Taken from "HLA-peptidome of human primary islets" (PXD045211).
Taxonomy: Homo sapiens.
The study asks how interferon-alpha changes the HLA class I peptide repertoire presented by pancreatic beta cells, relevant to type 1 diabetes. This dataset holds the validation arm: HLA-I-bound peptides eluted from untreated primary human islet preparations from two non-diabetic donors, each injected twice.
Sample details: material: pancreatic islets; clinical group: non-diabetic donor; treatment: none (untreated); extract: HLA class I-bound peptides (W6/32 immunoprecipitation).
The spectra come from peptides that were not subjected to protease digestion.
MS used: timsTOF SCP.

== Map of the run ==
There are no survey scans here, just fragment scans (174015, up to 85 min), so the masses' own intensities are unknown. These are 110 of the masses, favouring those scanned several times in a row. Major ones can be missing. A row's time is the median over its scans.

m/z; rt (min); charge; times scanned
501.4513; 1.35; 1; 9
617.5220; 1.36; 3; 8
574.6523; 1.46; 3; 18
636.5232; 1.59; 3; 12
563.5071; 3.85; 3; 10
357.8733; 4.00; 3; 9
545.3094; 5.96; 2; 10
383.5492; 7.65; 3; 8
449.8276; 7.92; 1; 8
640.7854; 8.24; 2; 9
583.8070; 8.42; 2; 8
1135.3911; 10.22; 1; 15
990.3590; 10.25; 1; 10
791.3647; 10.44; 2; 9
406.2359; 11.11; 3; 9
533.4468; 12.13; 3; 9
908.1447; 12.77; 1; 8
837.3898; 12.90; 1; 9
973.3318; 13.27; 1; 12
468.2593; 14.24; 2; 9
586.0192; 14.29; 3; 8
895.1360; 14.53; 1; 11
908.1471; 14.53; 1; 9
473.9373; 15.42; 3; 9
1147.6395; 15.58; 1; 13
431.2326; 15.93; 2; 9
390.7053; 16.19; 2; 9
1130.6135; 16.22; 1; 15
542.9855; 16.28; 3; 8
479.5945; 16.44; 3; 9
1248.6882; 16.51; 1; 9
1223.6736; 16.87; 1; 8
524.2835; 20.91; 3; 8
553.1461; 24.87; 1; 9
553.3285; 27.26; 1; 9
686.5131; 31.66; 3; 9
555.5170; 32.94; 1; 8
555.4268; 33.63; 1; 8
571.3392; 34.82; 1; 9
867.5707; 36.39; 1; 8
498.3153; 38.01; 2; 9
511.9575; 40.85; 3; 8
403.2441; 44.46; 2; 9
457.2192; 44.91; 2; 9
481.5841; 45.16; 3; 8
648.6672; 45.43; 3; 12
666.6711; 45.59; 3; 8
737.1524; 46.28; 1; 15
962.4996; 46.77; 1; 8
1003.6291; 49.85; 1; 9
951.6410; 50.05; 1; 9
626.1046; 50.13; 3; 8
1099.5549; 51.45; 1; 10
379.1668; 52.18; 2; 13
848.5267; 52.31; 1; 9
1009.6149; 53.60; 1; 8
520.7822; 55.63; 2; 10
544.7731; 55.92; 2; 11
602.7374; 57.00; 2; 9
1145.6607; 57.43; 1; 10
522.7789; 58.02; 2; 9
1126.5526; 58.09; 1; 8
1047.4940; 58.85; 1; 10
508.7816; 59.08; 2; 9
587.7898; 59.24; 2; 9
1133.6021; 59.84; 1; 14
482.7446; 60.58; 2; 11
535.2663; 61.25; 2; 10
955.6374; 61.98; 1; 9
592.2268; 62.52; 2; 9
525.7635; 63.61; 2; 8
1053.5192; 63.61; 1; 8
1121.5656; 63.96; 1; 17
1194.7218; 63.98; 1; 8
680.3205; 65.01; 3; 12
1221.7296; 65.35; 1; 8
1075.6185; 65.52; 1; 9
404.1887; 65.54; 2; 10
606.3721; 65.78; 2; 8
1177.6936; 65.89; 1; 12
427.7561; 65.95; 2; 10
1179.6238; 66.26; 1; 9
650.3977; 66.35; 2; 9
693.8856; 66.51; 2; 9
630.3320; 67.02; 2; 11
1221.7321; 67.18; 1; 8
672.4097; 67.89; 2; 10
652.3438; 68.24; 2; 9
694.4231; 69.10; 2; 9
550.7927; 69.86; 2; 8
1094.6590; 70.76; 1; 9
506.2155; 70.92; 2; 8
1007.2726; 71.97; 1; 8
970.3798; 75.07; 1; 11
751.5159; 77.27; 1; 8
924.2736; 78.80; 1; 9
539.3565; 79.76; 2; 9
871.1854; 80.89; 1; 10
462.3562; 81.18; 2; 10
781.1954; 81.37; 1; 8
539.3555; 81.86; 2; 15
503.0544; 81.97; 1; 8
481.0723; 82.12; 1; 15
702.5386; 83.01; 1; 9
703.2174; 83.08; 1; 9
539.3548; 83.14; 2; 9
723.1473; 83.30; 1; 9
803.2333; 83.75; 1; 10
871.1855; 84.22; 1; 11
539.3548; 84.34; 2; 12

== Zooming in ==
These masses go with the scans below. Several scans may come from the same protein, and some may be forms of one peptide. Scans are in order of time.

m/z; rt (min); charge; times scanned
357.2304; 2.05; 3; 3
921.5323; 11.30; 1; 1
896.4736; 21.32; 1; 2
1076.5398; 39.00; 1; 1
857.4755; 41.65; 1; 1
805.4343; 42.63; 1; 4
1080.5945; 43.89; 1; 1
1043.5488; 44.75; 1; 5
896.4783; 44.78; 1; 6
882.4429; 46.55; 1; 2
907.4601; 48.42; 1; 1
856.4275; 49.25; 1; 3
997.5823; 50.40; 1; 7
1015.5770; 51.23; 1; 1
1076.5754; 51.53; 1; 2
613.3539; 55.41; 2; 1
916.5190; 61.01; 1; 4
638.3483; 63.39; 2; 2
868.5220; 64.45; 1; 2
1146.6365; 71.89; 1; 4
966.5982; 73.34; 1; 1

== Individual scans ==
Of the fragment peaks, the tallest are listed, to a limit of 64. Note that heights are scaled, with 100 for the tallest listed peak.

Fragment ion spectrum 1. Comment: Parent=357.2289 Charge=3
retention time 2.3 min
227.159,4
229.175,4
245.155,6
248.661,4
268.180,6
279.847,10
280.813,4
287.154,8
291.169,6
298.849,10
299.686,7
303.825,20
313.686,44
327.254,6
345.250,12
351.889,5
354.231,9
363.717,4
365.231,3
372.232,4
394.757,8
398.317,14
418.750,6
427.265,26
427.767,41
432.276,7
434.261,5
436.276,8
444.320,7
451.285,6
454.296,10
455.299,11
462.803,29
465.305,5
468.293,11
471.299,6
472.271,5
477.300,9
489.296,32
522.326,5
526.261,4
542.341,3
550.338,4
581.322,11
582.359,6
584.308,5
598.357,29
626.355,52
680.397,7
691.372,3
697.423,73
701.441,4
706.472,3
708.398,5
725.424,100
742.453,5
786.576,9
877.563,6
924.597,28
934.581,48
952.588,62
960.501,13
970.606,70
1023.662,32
Peak labels:
ion	m/z
b4++	245.155
b2-NH3	287.154
b5++	313.686
y3	345.250
int. HVK	365.231
b7-NH3++	418.750
b7++	427.265
b3	432.276
y4	444.320
b4-NH3	472.271
b4	489.296
a5	598.357
b5	626.355
a6	697.423
b6-NH3	708.398
b6	725.424
a8	924.597
b8-H2O	934.581
b8	952.588
Candidates, best first: {"FRKGHVKVV": "99%"}
From: Ankyrin repeat domain-containing protein 17 (ANKRD17, O75179) (or a close relative)

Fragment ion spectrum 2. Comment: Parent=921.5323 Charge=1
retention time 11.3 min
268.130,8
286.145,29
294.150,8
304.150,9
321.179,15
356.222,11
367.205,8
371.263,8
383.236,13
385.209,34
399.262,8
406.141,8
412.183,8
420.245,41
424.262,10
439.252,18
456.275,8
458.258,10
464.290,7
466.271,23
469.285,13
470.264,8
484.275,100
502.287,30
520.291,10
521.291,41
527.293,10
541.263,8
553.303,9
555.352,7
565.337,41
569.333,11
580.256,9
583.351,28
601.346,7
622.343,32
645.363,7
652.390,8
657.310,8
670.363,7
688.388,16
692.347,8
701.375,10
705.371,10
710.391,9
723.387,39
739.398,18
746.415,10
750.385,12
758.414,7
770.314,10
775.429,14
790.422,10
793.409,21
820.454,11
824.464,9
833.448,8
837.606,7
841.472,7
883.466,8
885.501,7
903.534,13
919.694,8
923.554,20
Peak labels:
ion	m/z
int. TTT-H2O	286.145
int. TTT	304.150
y3	321.179
b4-H2O	383.236
y4	420.245
b5-H2O	484.275
b5	502.287
y5	521.291
b6-H2O	583.351
b6	601.346
y6	622.343
b7-H2O	670.363
b7	688.388
y7-H2O	705.371
y7	723.387
b8	775.429
p-H2O	903.534
Candidates, best first: {"VVTTTVSSK": "99%"}
From: Ankyrin repeat domain-containing protein 17 (ANKRD17, O75179)

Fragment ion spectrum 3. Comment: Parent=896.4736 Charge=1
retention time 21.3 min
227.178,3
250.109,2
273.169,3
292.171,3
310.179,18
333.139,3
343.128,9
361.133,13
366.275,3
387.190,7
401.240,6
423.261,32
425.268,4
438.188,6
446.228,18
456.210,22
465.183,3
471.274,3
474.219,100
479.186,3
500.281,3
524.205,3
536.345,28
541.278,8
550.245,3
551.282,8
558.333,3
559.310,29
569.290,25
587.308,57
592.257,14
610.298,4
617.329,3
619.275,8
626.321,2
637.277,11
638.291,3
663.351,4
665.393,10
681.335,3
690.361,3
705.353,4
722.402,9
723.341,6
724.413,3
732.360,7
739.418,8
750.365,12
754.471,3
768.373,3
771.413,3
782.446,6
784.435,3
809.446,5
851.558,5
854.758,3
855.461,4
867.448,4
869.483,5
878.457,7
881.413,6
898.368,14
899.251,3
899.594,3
Peak labels:
ion	m/z
int. LI	227.178
y2-H2O	292.171
y2	310.179
a4	333.139
b4-H2O	343.128
b4	361.133
int. SGEL	387.190
y3	423.261
a5	446.228
b5-H2O	456.210
b5	474.219
y4	536.345
a6	559.310
b6-H2O	569.290
b6	587.308
y5	665.393
y6	722.402
b7-H2O	732.360
b7	750.365
y7	809.446
p-H2O	878.457
Candidates, best first: {"SSGELIYK": "99%"}
From: Tandem C2 domains nuclear protein (TC2N, Q8N9U0)

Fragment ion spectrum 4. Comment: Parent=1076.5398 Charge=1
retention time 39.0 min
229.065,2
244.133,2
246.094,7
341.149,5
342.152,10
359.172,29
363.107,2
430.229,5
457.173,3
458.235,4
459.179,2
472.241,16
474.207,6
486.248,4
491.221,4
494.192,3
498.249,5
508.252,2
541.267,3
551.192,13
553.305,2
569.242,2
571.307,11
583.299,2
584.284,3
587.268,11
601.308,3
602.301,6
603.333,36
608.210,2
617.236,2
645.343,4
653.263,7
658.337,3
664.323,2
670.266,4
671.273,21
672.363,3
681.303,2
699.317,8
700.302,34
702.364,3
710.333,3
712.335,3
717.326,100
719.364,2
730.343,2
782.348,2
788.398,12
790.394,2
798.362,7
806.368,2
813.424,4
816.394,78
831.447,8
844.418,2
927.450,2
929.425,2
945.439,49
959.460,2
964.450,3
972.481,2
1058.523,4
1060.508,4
Peak labels:
ion	m/z
int. DK	244.133
b2	246.094
b3	359.172
b4-NH3	457.173
int. IDKD	472.241
b4	474.207
b5-H2O	584.284
b5	602.301
y5	603.333
b6-H2O	699.317
b6-NH3	700.302
b6	717.326
a7	788.398
y7-H2O	813.424
b7	816.394
y7	831.447
b8-H2O	927.450
b8	945.439
p-H2O	1058.523
Candidates, best first: {"NMIDKDVEL": "99%"}
From: Cordon-bleu protein-like 1 (COBLL1, Q53SF7)

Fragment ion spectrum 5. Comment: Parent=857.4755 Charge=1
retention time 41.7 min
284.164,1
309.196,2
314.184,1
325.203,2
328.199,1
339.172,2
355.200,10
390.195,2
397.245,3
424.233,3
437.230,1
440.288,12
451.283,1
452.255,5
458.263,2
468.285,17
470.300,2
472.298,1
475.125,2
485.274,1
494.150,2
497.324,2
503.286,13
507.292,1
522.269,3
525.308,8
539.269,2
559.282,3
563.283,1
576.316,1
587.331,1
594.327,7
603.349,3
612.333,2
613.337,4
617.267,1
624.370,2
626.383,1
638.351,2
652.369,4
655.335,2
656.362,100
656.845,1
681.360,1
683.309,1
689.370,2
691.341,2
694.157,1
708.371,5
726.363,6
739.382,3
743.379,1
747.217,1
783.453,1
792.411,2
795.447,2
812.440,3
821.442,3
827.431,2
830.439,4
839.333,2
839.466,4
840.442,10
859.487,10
Peak labels:
ion	m/z
int. PSV	284.164
b4	355.200
y4	390.195
int. PSVI	397.245
a5	440.288
b5	468.285
y5-H2O	485.274
y5	503.286
b6-H2O	507.292
b6	525.308
b7-H2O	594.327
b7	612.333
y7	689.370
b8-H2O	708.371
b8	726.363
p-H2O	839.466
p-NH3	840.442
Candidates, best first: {"APSVIGSNL": "99%"}
From: Ankyrin repeat domain-containing protein 17 (ANKRD17, O75179)

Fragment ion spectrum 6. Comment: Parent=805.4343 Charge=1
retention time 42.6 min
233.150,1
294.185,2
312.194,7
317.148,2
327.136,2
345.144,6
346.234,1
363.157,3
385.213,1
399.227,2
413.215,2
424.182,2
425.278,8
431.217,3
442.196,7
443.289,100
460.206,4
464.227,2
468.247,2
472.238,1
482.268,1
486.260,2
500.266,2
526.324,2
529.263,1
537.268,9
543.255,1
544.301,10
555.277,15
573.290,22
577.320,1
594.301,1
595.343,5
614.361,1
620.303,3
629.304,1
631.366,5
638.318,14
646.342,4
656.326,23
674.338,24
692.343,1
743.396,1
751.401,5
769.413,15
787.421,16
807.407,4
Peak labels:
ion	m/z
y2	233.150
int. TPL-H2O	294.185
int. TPL	312.194
b4-H2O	345.144
y3	346.234
b4	363.157
int. STPL	399.227
y4-H2O	425.278
b5-H2O	442.196
y4	443.289
b5	460.206
y5-H2O	526.324
b6-H2O	555.277
b6	573.290
y6	631.366
a7	646.342
b7-H2O	656.326
b7	674.338
p-H2O	787.421
Candidates, best first: {"SSSTPLTL": "99%"}
From: Tandem C2 domains nuclear protein (TC2N, Q8N9U0)

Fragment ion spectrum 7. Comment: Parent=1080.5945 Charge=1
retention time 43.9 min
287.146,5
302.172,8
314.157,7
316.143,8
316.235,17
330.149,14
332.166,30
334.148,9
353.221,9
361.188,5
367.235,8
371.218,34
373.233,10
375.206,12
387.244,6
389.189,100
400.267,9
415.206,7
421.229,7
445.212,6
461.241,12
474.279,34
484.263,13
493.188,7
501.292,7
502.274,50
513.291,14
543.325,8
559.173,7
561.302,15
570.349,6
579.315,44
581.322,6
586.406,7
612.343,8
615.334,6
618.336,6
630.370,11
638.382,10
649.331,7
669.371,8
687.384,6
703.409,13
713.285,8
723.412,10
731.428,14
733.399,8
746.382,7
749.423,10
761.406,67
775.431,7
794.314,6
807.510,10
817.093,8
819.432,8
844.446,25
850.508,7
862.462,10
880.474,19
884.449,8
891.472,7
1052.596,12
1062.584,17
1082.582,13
Peak labels:
ion	m/z
y3-H2O	302.172
b3	332.166
int. MTT	334.148
a4	361.188
int. IKM	373.233
b4	389.189
a5	474.279
b5-H2O	484.263
b5	502.274
y5-H2O	561.302
y5	579.315
b6	630.370
y7-H2O	731.428
y7	749.423
b7	761.406
b8-H2O	844.446
b8	862.462
y8	880.474
p-H2O	1062.584
Candidates, best first: {"SLMGIKMTTV": "99%"}
From: Ankyrin repeat domain-containing protein 17 (ANKRD17, O75179)

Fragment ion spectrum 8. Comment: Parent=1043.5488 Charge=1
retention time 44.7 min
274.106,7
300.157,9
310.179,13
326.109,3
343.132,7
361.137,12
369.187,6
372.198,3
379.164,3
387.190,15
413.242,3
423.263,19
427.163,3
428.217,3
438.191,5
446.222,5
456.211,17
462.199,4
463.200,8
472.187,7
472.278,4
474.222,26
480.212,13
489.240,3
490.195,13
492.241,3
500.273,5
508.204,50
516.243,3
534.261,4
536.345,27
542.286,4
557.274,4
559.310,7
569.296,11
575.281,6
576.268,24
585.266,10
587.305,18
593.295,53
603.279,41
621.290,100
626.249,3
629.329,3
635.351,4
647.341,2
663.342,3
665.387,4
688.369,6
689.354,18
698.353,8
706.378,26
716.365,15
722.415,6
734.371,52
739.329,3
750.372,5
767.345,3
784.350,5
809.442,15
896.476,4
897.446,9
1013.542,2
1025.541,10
Against scan 3, the neutral mass is about 147.08 Da heavier. The peaks in common include scan 3's y2, y3, y4, y5, y6 and y7. Shifted by that mass: scan 3's b4 to 508.204 (b5 here), b5 to 621.290 (b6 here), b6 to 734.371 (b7 here), b7 to 897.446 (b8 here).
Peak labels:
ion	m/z
int. SGE	274.106
int. GEL	300.157
y2	310.179
int. SSGE	361.137
b4	379.164
int. SGEL	387.190
int. GELI	413.242
y3	423.263
a5	480.212
b5-H2O	490.195
b5	508.204
y4	536.345
a6	593.295
b6-H2O	603.279
b6	621.290
y5	665.387
a7	706.378
b7-H2O	716.365
y6	722.415
b7	734.371
y7	809.442
y8	896.476
b8	897.446
p-H2O	1025.541
Candidates, best first: {"FSSGELIYK": "99%"}
From: Tandem C2 domains nuclear protein (TC2N, Q8N9U0)

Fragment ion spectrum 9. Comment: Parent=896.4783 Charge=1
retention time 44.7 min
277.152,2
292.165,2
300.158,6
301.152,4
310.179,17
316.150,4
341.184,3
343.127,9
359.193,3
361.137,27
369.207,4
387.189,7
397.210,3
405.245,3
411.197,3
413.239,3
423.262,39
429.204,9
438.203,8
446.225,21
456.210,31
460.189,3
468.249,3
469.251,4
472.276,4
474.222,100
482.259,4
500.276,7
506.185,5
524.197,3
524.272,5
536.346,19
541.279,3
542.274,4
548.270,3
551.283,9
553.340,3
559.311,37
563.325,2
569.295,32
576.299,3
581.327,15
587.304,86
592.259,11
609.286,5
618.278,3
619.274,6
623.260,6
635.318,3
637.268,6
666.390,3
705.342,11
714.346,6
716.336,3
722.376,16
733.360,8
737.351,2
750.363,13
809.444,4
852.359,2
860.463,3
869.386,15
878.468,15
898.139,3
The same precursor as scan 3, but 23 min later. Shared peaks include that scan's b4, b5, b6, b7, y2, y3, y4 and y7.
Peak labels:
ion	m/z
int. IY	277.152
y2-H2O	292.165
int. GEL	300.158
y2	310.179
b4-H2O	343.127
b4	361.137
int. SGEL	387.189
y3-H2O	405.245
int. GELI	413.239
y3	423.262
a5	446.225
b5-H2O	456.210
b5	474.222
y4	536.346
a6	559.311
b6-H2O	569.295
b6	587.304
a7	722.376
b7	750.363
y7	809.444
p-H2O	878.468
Candidates, best first: {"SSGELIYK": "99%"}
From: Tandem C2 domains nuclear protein (TC2N, Q8N9U0)

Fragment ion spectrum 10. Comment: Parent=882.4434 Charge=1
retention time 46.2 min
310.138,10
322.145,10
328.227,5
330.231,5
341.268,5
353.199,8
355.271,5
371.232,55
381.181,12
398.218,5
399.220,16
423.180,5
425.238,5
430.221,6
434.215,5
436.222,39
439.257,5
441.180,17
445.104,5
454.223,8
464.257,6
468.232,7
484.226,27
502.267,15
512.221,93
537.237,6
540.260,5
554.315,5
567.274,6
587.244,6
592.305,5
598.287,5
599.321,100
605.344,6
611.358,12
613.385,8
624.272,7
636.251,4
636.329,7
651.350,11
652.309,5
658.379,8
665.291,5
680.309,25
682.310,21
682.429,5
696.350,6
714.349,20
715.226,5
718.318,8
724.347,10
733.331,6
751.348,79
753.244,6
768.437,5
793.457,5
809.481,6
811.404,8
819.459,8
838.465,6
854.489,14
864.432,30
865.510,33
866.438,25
Peak labels:
ion	m/z
int. PDP	310.138
y4	371.232
b4	381.181
int. PDPM	441.180
int. PMPAA	468.232
a5	484.226
y5	502.267
b5	512.221
y6	599.321
a7	652.309
b7	680.309
y7-H2O	696.350
y7	714.349
b8-H2O	733.331
b8	751.348
y8	811.404
p-H2O	864.432
Candidates, best first: {"APDPMPAAL": "99%"}
From: Ribonucleoprotein PTB-binding 2 (RAVER2, Q9HCJ3)

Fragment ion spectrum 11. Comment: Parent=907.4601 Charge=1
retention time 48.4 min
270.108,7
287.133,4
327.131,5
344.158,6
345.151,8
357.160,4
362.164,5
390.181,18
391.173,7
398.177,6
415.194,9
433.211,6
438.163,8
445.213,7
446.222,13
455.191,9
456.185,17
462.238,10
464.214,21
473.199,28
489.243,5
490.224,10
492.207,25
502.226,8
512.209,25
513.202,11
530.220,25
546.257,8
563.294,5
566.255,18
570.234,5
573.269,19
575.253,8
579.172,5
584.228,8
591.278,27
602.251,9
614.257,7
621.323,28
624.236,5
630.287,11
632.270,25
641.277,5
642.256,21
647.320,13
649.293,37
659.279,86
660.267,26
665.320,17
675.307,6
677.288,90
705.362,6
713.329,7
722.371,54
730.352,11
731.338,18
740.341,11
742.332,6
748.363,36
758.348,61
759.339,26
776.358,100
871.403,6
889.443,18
Peak labels:
ion	m/z
b3	287.133
b4-NH3	327.131
b4	344.158
int. EGFV	433.211
b5-H2O	455.191
b5	473.199
a6	502.226
b6-H2O	512.209
b6	530.220
y6	621.323
a7	649.293
b7-H2O	659.279
b7-NH3	660.267
b7	677.288
y7	722.371
a8	748.363
b8-H2O	758.348
b8-H2O 13C	759.339
b8	776.358
p-H2O	889.443
Candidates, best first: {"GQTGEGFVI": "98%"}
From: Methionine synthase (MTR, Q99707)

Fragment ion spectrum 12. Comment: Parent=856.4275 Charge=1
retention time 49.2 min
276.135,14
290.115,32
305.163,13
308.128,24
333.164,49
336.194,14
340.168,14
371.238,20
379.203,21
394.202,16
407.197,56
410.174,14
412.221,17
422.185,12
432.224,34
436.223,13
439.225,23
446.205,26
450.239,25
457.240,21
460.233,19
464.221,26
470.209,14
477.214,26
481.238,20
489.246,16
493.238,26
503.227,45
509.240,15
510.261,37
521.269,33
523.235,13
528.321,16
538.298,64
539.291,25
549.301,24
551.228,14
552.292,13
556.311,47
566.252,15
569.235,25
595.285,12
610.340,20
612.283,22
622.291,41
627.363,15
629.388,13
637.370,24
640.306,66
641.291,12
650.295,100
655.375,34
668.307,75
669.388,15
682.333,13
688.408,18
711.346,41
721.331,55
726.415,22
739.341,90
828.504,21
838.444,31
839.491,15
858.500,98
Peak labels:
ion	m/z
int. GFA	276.135
b3	308.128
int. GGFA	333.164
y3	336.194
a4	379.203
b4	407.197
a5	436.223
b5-H2O	446.205
y5	450.239
b5	464.221
b6-H2O	503.227
y6	549.301
a7	640.306
b7-H2O	650.295
b7	668.307
a8	711.346
b8-H2O	721.331
b8	739.341
Candidates, best first: {"GSYVGGFAV": "99%"}
From: Ribonucleoprotein PTB-binding 2 (RAVER2, Q9HCJ3)

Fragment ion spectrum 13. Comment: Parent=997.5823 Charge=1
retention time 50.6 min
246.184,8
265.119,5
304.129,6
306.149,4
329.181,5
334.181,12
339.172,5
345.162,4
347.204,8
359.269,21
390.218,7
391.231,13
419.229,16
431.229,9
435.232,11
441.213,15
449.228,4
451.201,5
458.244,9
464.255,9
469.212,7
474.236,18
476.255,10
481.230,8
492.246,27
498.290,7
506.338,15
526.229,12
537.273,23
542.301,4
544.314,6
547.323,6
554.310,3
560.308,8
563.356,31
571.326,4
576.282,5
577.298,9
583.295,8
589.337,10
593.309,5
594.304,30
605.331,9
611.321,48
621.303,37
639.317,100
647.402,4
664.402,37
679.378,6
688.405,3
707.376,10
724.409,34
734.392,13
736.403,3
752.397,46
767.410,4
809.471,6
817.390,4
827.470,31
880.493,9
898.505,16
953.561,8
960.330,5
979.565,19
Peak labels:
ion	m/z
y2	246.184
int. YT	265.119
int. TGF	306.149
b3	334.181
y3	359.269
int. TGFI	419.229
b4	435.232
a5	464.255
int. YTGF	469.212
b5-H2O	474.236
b5	492.246
y4	506.338
y5	563.356
a6	611.321
b6-H2O	621.303
b6	639.317
y6	664.402
a7	724.409
b7-H2O	734.392
b7	752.397
y7-H2O	809.471
y7	827.470
b8	880.493
p-H2O	979.565
Candidates, best first: {"GIYTGFIKV": "99%"}
From: Ras association domain-containing protein 3 (RASSF3, Q86WH2)

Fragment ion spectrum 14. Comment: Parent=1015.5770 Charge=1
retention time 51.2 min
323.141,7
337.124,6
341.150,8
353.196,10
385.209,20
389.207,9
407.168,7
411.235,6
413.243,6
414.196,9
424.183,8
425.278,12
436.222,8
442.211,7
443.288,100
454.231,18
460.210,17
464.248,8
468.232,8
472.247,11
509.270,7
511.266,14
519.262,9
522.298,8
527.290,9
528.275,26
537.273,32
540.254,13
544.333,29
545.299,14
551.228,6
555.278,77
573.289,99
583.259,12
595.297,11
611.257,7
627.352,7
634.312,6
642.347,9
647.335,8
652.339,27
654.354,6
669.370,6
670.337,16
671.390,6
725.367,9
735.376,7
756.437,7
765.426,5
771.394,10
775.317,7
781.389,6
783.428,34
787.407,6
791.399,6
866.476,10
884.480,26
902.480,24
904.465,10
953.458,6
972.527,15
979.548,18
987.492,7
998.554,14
Against scan 6, this peptide measures about 210.14 Da heavier. Shared peaks include that scan's y4. Moved by the same mass: scan 6's b4 to 573.289 (b6 here), b5 to 670.337 (b7 here), b6 to 783.428 (b8 here), b7 to 884.480 (b9 here).
Peak labels:
ion	m/z
b4	385.209
int. TPLT	413.243
y4-H2O	425.278
y4	443.288
b5-H2O	454.231
int. PSSST	460.210
b5	472.247
y5	544.333
a6	545.299
b6-H2O	555.278
b6	573.289
a7	642.347
b7-H2O	652.339
b7	670.337
b8-H2O	765.426
b8	783.428
y8-H2O	787.407
b9-H2O	866.476
b9	884.480
y9	902.480
p-NH3	998.554
Candidates, best first: {"LPSSSTPLTL": "99%"}
From: Tandem C2 domains nuclear protein (TC2N, Q8N9U0)

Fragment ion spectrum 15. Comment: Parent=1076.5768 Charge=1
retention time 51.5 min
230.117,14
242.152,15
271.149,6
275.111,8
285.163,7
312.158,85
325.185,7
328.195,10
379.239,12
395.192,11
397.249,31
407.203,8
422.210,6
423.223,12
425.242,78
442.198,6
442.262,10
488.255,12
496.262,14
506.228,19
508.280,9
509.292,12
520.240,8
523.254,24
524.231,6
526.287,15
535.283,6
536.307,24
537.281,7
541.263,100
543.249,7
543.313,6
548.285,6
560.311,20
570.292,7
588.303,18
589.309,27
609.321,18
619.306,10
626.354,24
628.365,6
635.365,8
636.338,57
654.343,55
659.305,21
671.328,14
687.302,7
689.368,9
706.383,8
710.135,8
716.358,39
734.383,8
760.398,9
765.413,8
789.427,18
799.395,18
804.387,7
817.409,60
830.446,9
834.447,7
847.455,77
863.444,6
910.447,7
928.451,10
Peak labels:
ion	m/z
b2	230.117
y2-H2O	242.152
int. PDV	312.158
y3	423.223
int. PDVI	425.242
b4	442.198
b5-H2O	523.254
b5-NH3	524.231
y4	536.307
b5	541.263
int. PDVIY	588.303
a6	626.354
y5	635.365
b6-H2O	636.338
b6	654.343
int. PDVIYQ	716.358
b7-H2O	799.395
b7	817.409
y7	847.455
b8-NH3	928.451
Candidates, best first: {"TQPDVIYQI": "99%"}
From: Methionine synthase (MTR, Q99707)

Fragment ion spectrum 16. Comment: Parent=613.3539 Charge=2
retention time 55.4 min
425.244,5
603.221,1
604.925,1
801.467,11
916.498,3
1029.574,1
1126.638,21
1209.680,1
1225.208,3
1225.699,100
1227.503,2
Peak labels:
ion	m/z
b4	425.244
y7	801.467
y8	916.498
y9	1029.574
y10	1126.638
p	1225.699
Candidates, best first: {"VPLDPALMRTL": "90%"}
From: Cytosolic Fe-S cluster assembly factor NUBP2 (NUBP2, Q9Y5Y2)

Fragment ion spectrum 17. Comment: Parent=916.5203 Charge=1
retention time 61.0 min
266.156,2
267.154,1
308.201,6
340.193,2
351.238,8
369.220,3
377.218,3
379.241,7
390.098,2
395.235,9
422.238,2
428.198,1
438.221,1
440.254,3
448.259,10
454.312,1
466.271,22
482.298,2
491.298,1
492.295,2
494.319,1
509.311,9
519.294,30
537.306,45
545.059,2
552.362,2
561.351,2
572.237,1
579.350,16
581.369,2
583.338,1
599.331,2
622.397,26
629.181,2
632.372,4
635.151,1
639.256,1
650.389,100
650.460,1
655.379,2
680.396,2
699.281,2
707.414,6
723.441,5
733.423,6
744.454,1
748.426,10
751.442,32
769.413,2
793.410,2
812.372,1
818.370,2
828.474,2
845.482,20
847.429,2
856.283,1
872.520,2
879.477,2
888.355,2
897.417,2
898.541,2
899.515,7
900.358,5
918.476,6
Peak labels:
ion	m/z
b3	266.156
int. PPL	308.201
a4	351.238
int. PLSA	369.220
b4	379.241
int. PPLS	395.235
b5-H2O	448.259
b5	466.271
int. PLSAI	482.298
a6	509.311
b6-H2O	519.294
b6	537.306
int. PPLSAI	579.350
a7	622.397
b7-H2O	632.372
b7	650.389
a8	723.441
b8-H2O	733.423
y7	748.426
b8	751.442
y8	845.482
p-NH3	899.515
Candidates, best first: {"APPLSAITF": "99%"}
From: Zinc finger and BTB domain-containing protein 21 (ZBTB21, Q9ULJ3)

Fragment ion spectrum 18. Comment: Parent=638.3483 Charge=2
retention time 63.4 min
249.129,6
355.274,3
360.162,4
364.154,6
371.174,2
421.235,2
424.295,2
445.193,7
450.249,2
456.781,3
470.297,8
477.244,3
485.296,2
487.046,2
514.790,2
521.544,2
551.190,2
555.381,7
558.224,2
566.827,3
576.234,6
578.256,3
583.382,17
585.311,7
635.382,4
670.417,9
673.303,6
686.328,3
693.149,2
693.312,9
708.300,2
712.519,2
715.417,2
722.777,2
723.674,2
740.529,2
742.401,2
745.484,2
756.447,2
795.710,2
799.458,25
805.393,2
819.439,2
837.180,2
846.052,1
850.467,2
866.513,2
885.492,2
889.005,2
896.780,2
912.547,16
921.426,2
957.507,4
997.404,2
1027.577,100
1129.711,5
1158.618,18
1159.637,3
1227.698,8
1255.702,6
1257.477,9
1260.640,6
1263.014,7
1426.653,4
Peak labels:
ion	m/z
y2	249.129
b3	355.274
int. LDM	360.162
y3	364.154
int. DISE	445.193
b8++	456.781
b4	470.297
y4	477.244
b5	583.382
b6	670.417
y6	693.312
b7	799.458
b8	912.547
y8	921.426
b9	1027.577
b10	1158.618
b10 13C	1159.637
Candidates, best first: {"KLLDISELDMV": "99%"}
From: Negative elongation factor A (NELFA, Q9H3P2)

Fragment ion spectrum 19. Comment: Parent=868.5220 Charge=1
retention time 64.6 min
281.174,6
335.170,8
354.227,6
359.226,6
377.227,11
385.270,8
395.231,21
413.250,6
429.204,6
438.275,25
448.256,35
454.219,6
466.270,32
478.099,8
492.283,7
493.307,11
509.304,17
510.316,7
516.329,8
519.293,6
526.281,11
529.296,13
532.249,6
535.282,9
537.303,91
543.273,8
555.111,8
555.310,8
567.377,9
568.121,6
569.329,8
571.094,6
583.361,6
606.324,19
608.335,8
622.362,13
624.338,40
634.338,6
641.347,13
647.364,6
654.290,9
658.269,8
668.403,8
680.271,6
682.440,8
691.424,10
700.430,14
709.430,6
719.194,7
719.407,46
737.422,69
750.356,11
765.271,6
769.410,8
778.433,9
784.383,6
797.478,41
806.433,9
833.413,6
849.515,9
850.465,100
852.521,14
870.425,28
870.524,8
Peak labels:
ion	m/z
b4-H2O	335.170
int. PPSI	395.231
a5	438.275
b5-H2O	448.256
b5	466.270
a6	509.304
a6 13C	510.316
y5	516.329
b6-H2O	519.293
b6	537.303
int. PSIASL	569.329
b7-H2O	606.324
b7	624.338
y7	700.430
a8	709.430
b8-H2O	719.407
b8	737.422
y8	797.478
Candidates, best first: {"APPSIASLL": "98%"}
From: Negative elongation factor A (NELFA, Q9H3P2)

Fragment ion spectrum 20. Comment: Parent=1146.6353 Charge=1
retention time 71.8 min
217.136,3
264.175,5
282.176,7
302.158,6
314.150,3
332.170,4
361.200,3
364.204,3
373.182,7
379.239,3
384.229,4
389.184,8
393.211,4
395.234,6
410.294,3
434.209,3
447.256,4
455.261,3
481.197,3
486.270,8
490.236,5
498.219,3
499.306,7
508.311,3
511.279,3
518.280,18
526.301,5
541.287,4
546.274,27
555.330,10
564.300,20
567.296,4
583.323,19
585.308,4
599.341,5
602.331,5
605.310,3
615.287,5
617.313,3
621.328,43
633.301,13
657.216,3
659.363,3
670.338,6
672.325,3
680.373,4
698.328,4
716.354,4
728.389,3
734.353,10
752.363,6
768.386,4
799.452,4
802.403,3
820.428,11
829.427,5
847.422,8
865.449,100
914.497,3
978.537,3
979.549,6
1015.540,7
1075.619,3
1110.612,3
Peak labels:
ion	m/z
b3	282.176
b4	379.239
int. GPFS	389.184
int. PLPF	455.261
b5-H2O	508.311
b5	526.301
y5-H2O	546.274
a6	555.330
y5	564.300
b6	583.323
y6	621.328
int. PFGPFS	633.301
b7	680.373
y7	768.386
y8-H2O	847.422
y8	865.449
b9	914.497
y9	978.537
b10	1015.540
y10	1075.619
Candidates, best first: {"APLPFGPFSTL": "99%"}
From: Ankyrin repeat domain-containing protein 17 (ANKRD17, O75179)

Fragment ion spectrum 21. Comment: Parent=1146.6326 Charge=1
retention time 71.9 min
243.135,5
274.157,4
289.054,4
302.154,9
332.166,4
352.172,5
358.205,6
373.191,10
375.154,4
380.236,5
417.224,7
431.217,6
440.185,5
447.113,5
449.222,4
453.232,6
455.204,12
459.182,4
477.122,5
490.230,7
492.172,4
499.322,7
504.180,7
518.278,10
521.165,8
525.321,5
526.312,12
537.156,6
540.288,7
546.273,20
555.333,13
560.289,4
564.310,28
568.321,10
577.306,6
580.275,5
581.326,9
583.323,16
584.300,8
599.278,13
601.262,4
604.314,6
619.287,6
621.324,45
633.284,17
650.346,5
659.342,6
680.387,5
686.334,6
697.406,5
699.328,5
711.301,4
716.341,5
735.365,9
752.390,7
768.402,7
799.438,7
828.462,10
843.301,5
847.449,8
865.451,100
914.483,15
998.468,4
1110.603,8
Same precursor as scan 20 and at about the same time. The peaks in common include that scan's b5, b6, b7, b9, y5, y6, y7 and y8.
Peak labels:
ion	m/z
int. PFG	302.154
int. PFS	332.166
int. FGPF	449.222
b5	526.312
int. PFGPF	546.273
a6	555.333
y5	564.310
b6	583.323
y6	621.324
b7	680.387
y7	768.402
y8-H2O	847.449
y8	865.451
b9	914.483
Candidates, best first: {"APLPFGPFSTL": "99%"}
From: Ankyrin repeat domain-containing protein 17 (ANKRD17, O75179)

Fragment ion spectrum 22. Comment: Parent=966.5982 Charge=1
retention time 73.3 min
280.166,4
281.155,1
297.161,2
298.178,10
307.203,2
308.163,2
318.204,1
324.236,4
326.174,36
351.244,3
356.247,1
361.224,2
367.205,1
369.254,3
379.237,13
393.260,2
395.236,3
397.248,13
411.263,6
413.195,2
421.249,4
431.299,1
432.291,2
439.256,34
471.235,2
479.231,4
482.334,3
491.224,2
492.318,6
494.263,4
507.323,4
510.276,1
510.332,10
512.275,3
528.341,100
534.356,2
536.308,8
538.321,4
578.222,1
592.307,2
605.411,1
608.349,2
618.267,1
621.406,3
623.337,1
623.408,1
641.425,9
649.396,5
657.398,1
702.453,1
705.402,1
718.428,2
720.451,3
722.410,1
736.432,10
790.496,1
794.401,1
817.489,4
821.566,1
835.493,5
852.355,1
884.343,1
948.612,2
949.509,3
Peak labels:
ion	m/z
a3	298.178
y3	318.204
b3	326.174
int. PLSV	397.248
a4	411.263
b4-H2O	421.249
b4	439.256
y5-H2O	510.332
y5	528.341
b5	536.308
a6	621.406
y6-H2O	623.408
y6	641.425
b6	649.396
b7-H2O	718.428
b7	736.432
b8-H2O	817.489
b8	835.493
Candidates, best first: {"DPLLPLSVL": "99%"}
From: Hormone-sensitive lipase (LIPE, Q05469)

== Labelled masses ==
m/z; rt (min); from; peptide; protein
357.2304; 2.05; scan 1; FRKGHVKVV; ANKRD17 (or a close relative)
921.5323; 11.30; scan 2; VVTTTVSSK; ANKRD17
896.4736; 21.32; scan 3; SSGELIYK; TC2N
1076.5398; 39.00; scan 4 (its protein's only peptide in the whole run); NMIDKDVEL; COBLL1 (rests on one peptide)
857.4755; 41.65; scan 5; APSVIGSNL; ANKRD17
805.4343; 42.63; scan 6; SSSTPLTL; TC2N
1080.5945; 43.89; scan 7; SLMGIKMTTV; ANKRD17
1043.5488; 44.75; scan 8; FSSGELIYK; TC2N
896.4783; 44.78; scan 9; SSGELIYK; TC2N
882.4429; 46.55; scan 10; APDPMPAAL; RAVER2
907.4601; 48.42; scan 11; GQTGEGFVI; MTR
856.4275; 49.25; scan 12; GSYVGGFAV; RAVER2
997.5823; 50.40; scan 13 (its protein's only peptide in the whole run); GIYTGFIKV; RASSF3 (rests on one peptide)
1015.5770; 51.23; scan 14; LPSSSTPLTL; TC2N
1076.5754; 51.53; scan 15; TQPDVIYQI; MTR
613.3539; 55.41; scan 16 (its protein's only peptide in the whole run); VPLDPALMRTL; NUBP2 (rests on one peptide)
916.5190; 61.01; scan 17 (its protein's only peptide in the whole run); APPLSAITF; ZBTB21 (rests on one peptide)
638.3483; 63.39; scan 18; KLLDISELDMV; NELFA
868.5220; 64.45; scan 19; APPSIASLL; NELFA
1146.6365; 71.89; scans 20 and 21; APLPFGPFSTL; ANKRD17
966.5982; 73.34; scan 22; DPLLPLSVL; LIPE

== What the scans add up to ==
- Scans 1, 2, 5, 7, 20 and 21: 5 peptides of Ankyrin repeat domain-containing protein 17 (ANKRD17, O75179). These scans cover residues 1394-1402, 1642-1650, 1831-1840, 2247-2257 and 2442-2450 of its 2603 residues. 1 of the peptides could also come from a close relative.
- Scans 3, 6, 8, 9 and 14: 4 peptides of Tandem C2 domains nuclear protein (TC2N, Q8N9U0). These scans cover residues 378-387 and 396-404 of its 490 residues.
- Scans 10 and 12: 2 peptides of Ribonucleoprotein PTB-binding 2 (RAVER2, Q9HCJ3). These scans cover residues 41-49 and 268-276 of its 691 residues.
- Scans 11 and 15: 2 peptides of Methionine synthase (MTR, Q99707). These scans cover residues 73-81 and 238-246 of its 1265 residues.
- Scans 18 and 19: 2 peptides of Negative elongation factor A (NELFA, Q9H3P2). These scans cover residues 25-33 and 255-265 of its 528 residues.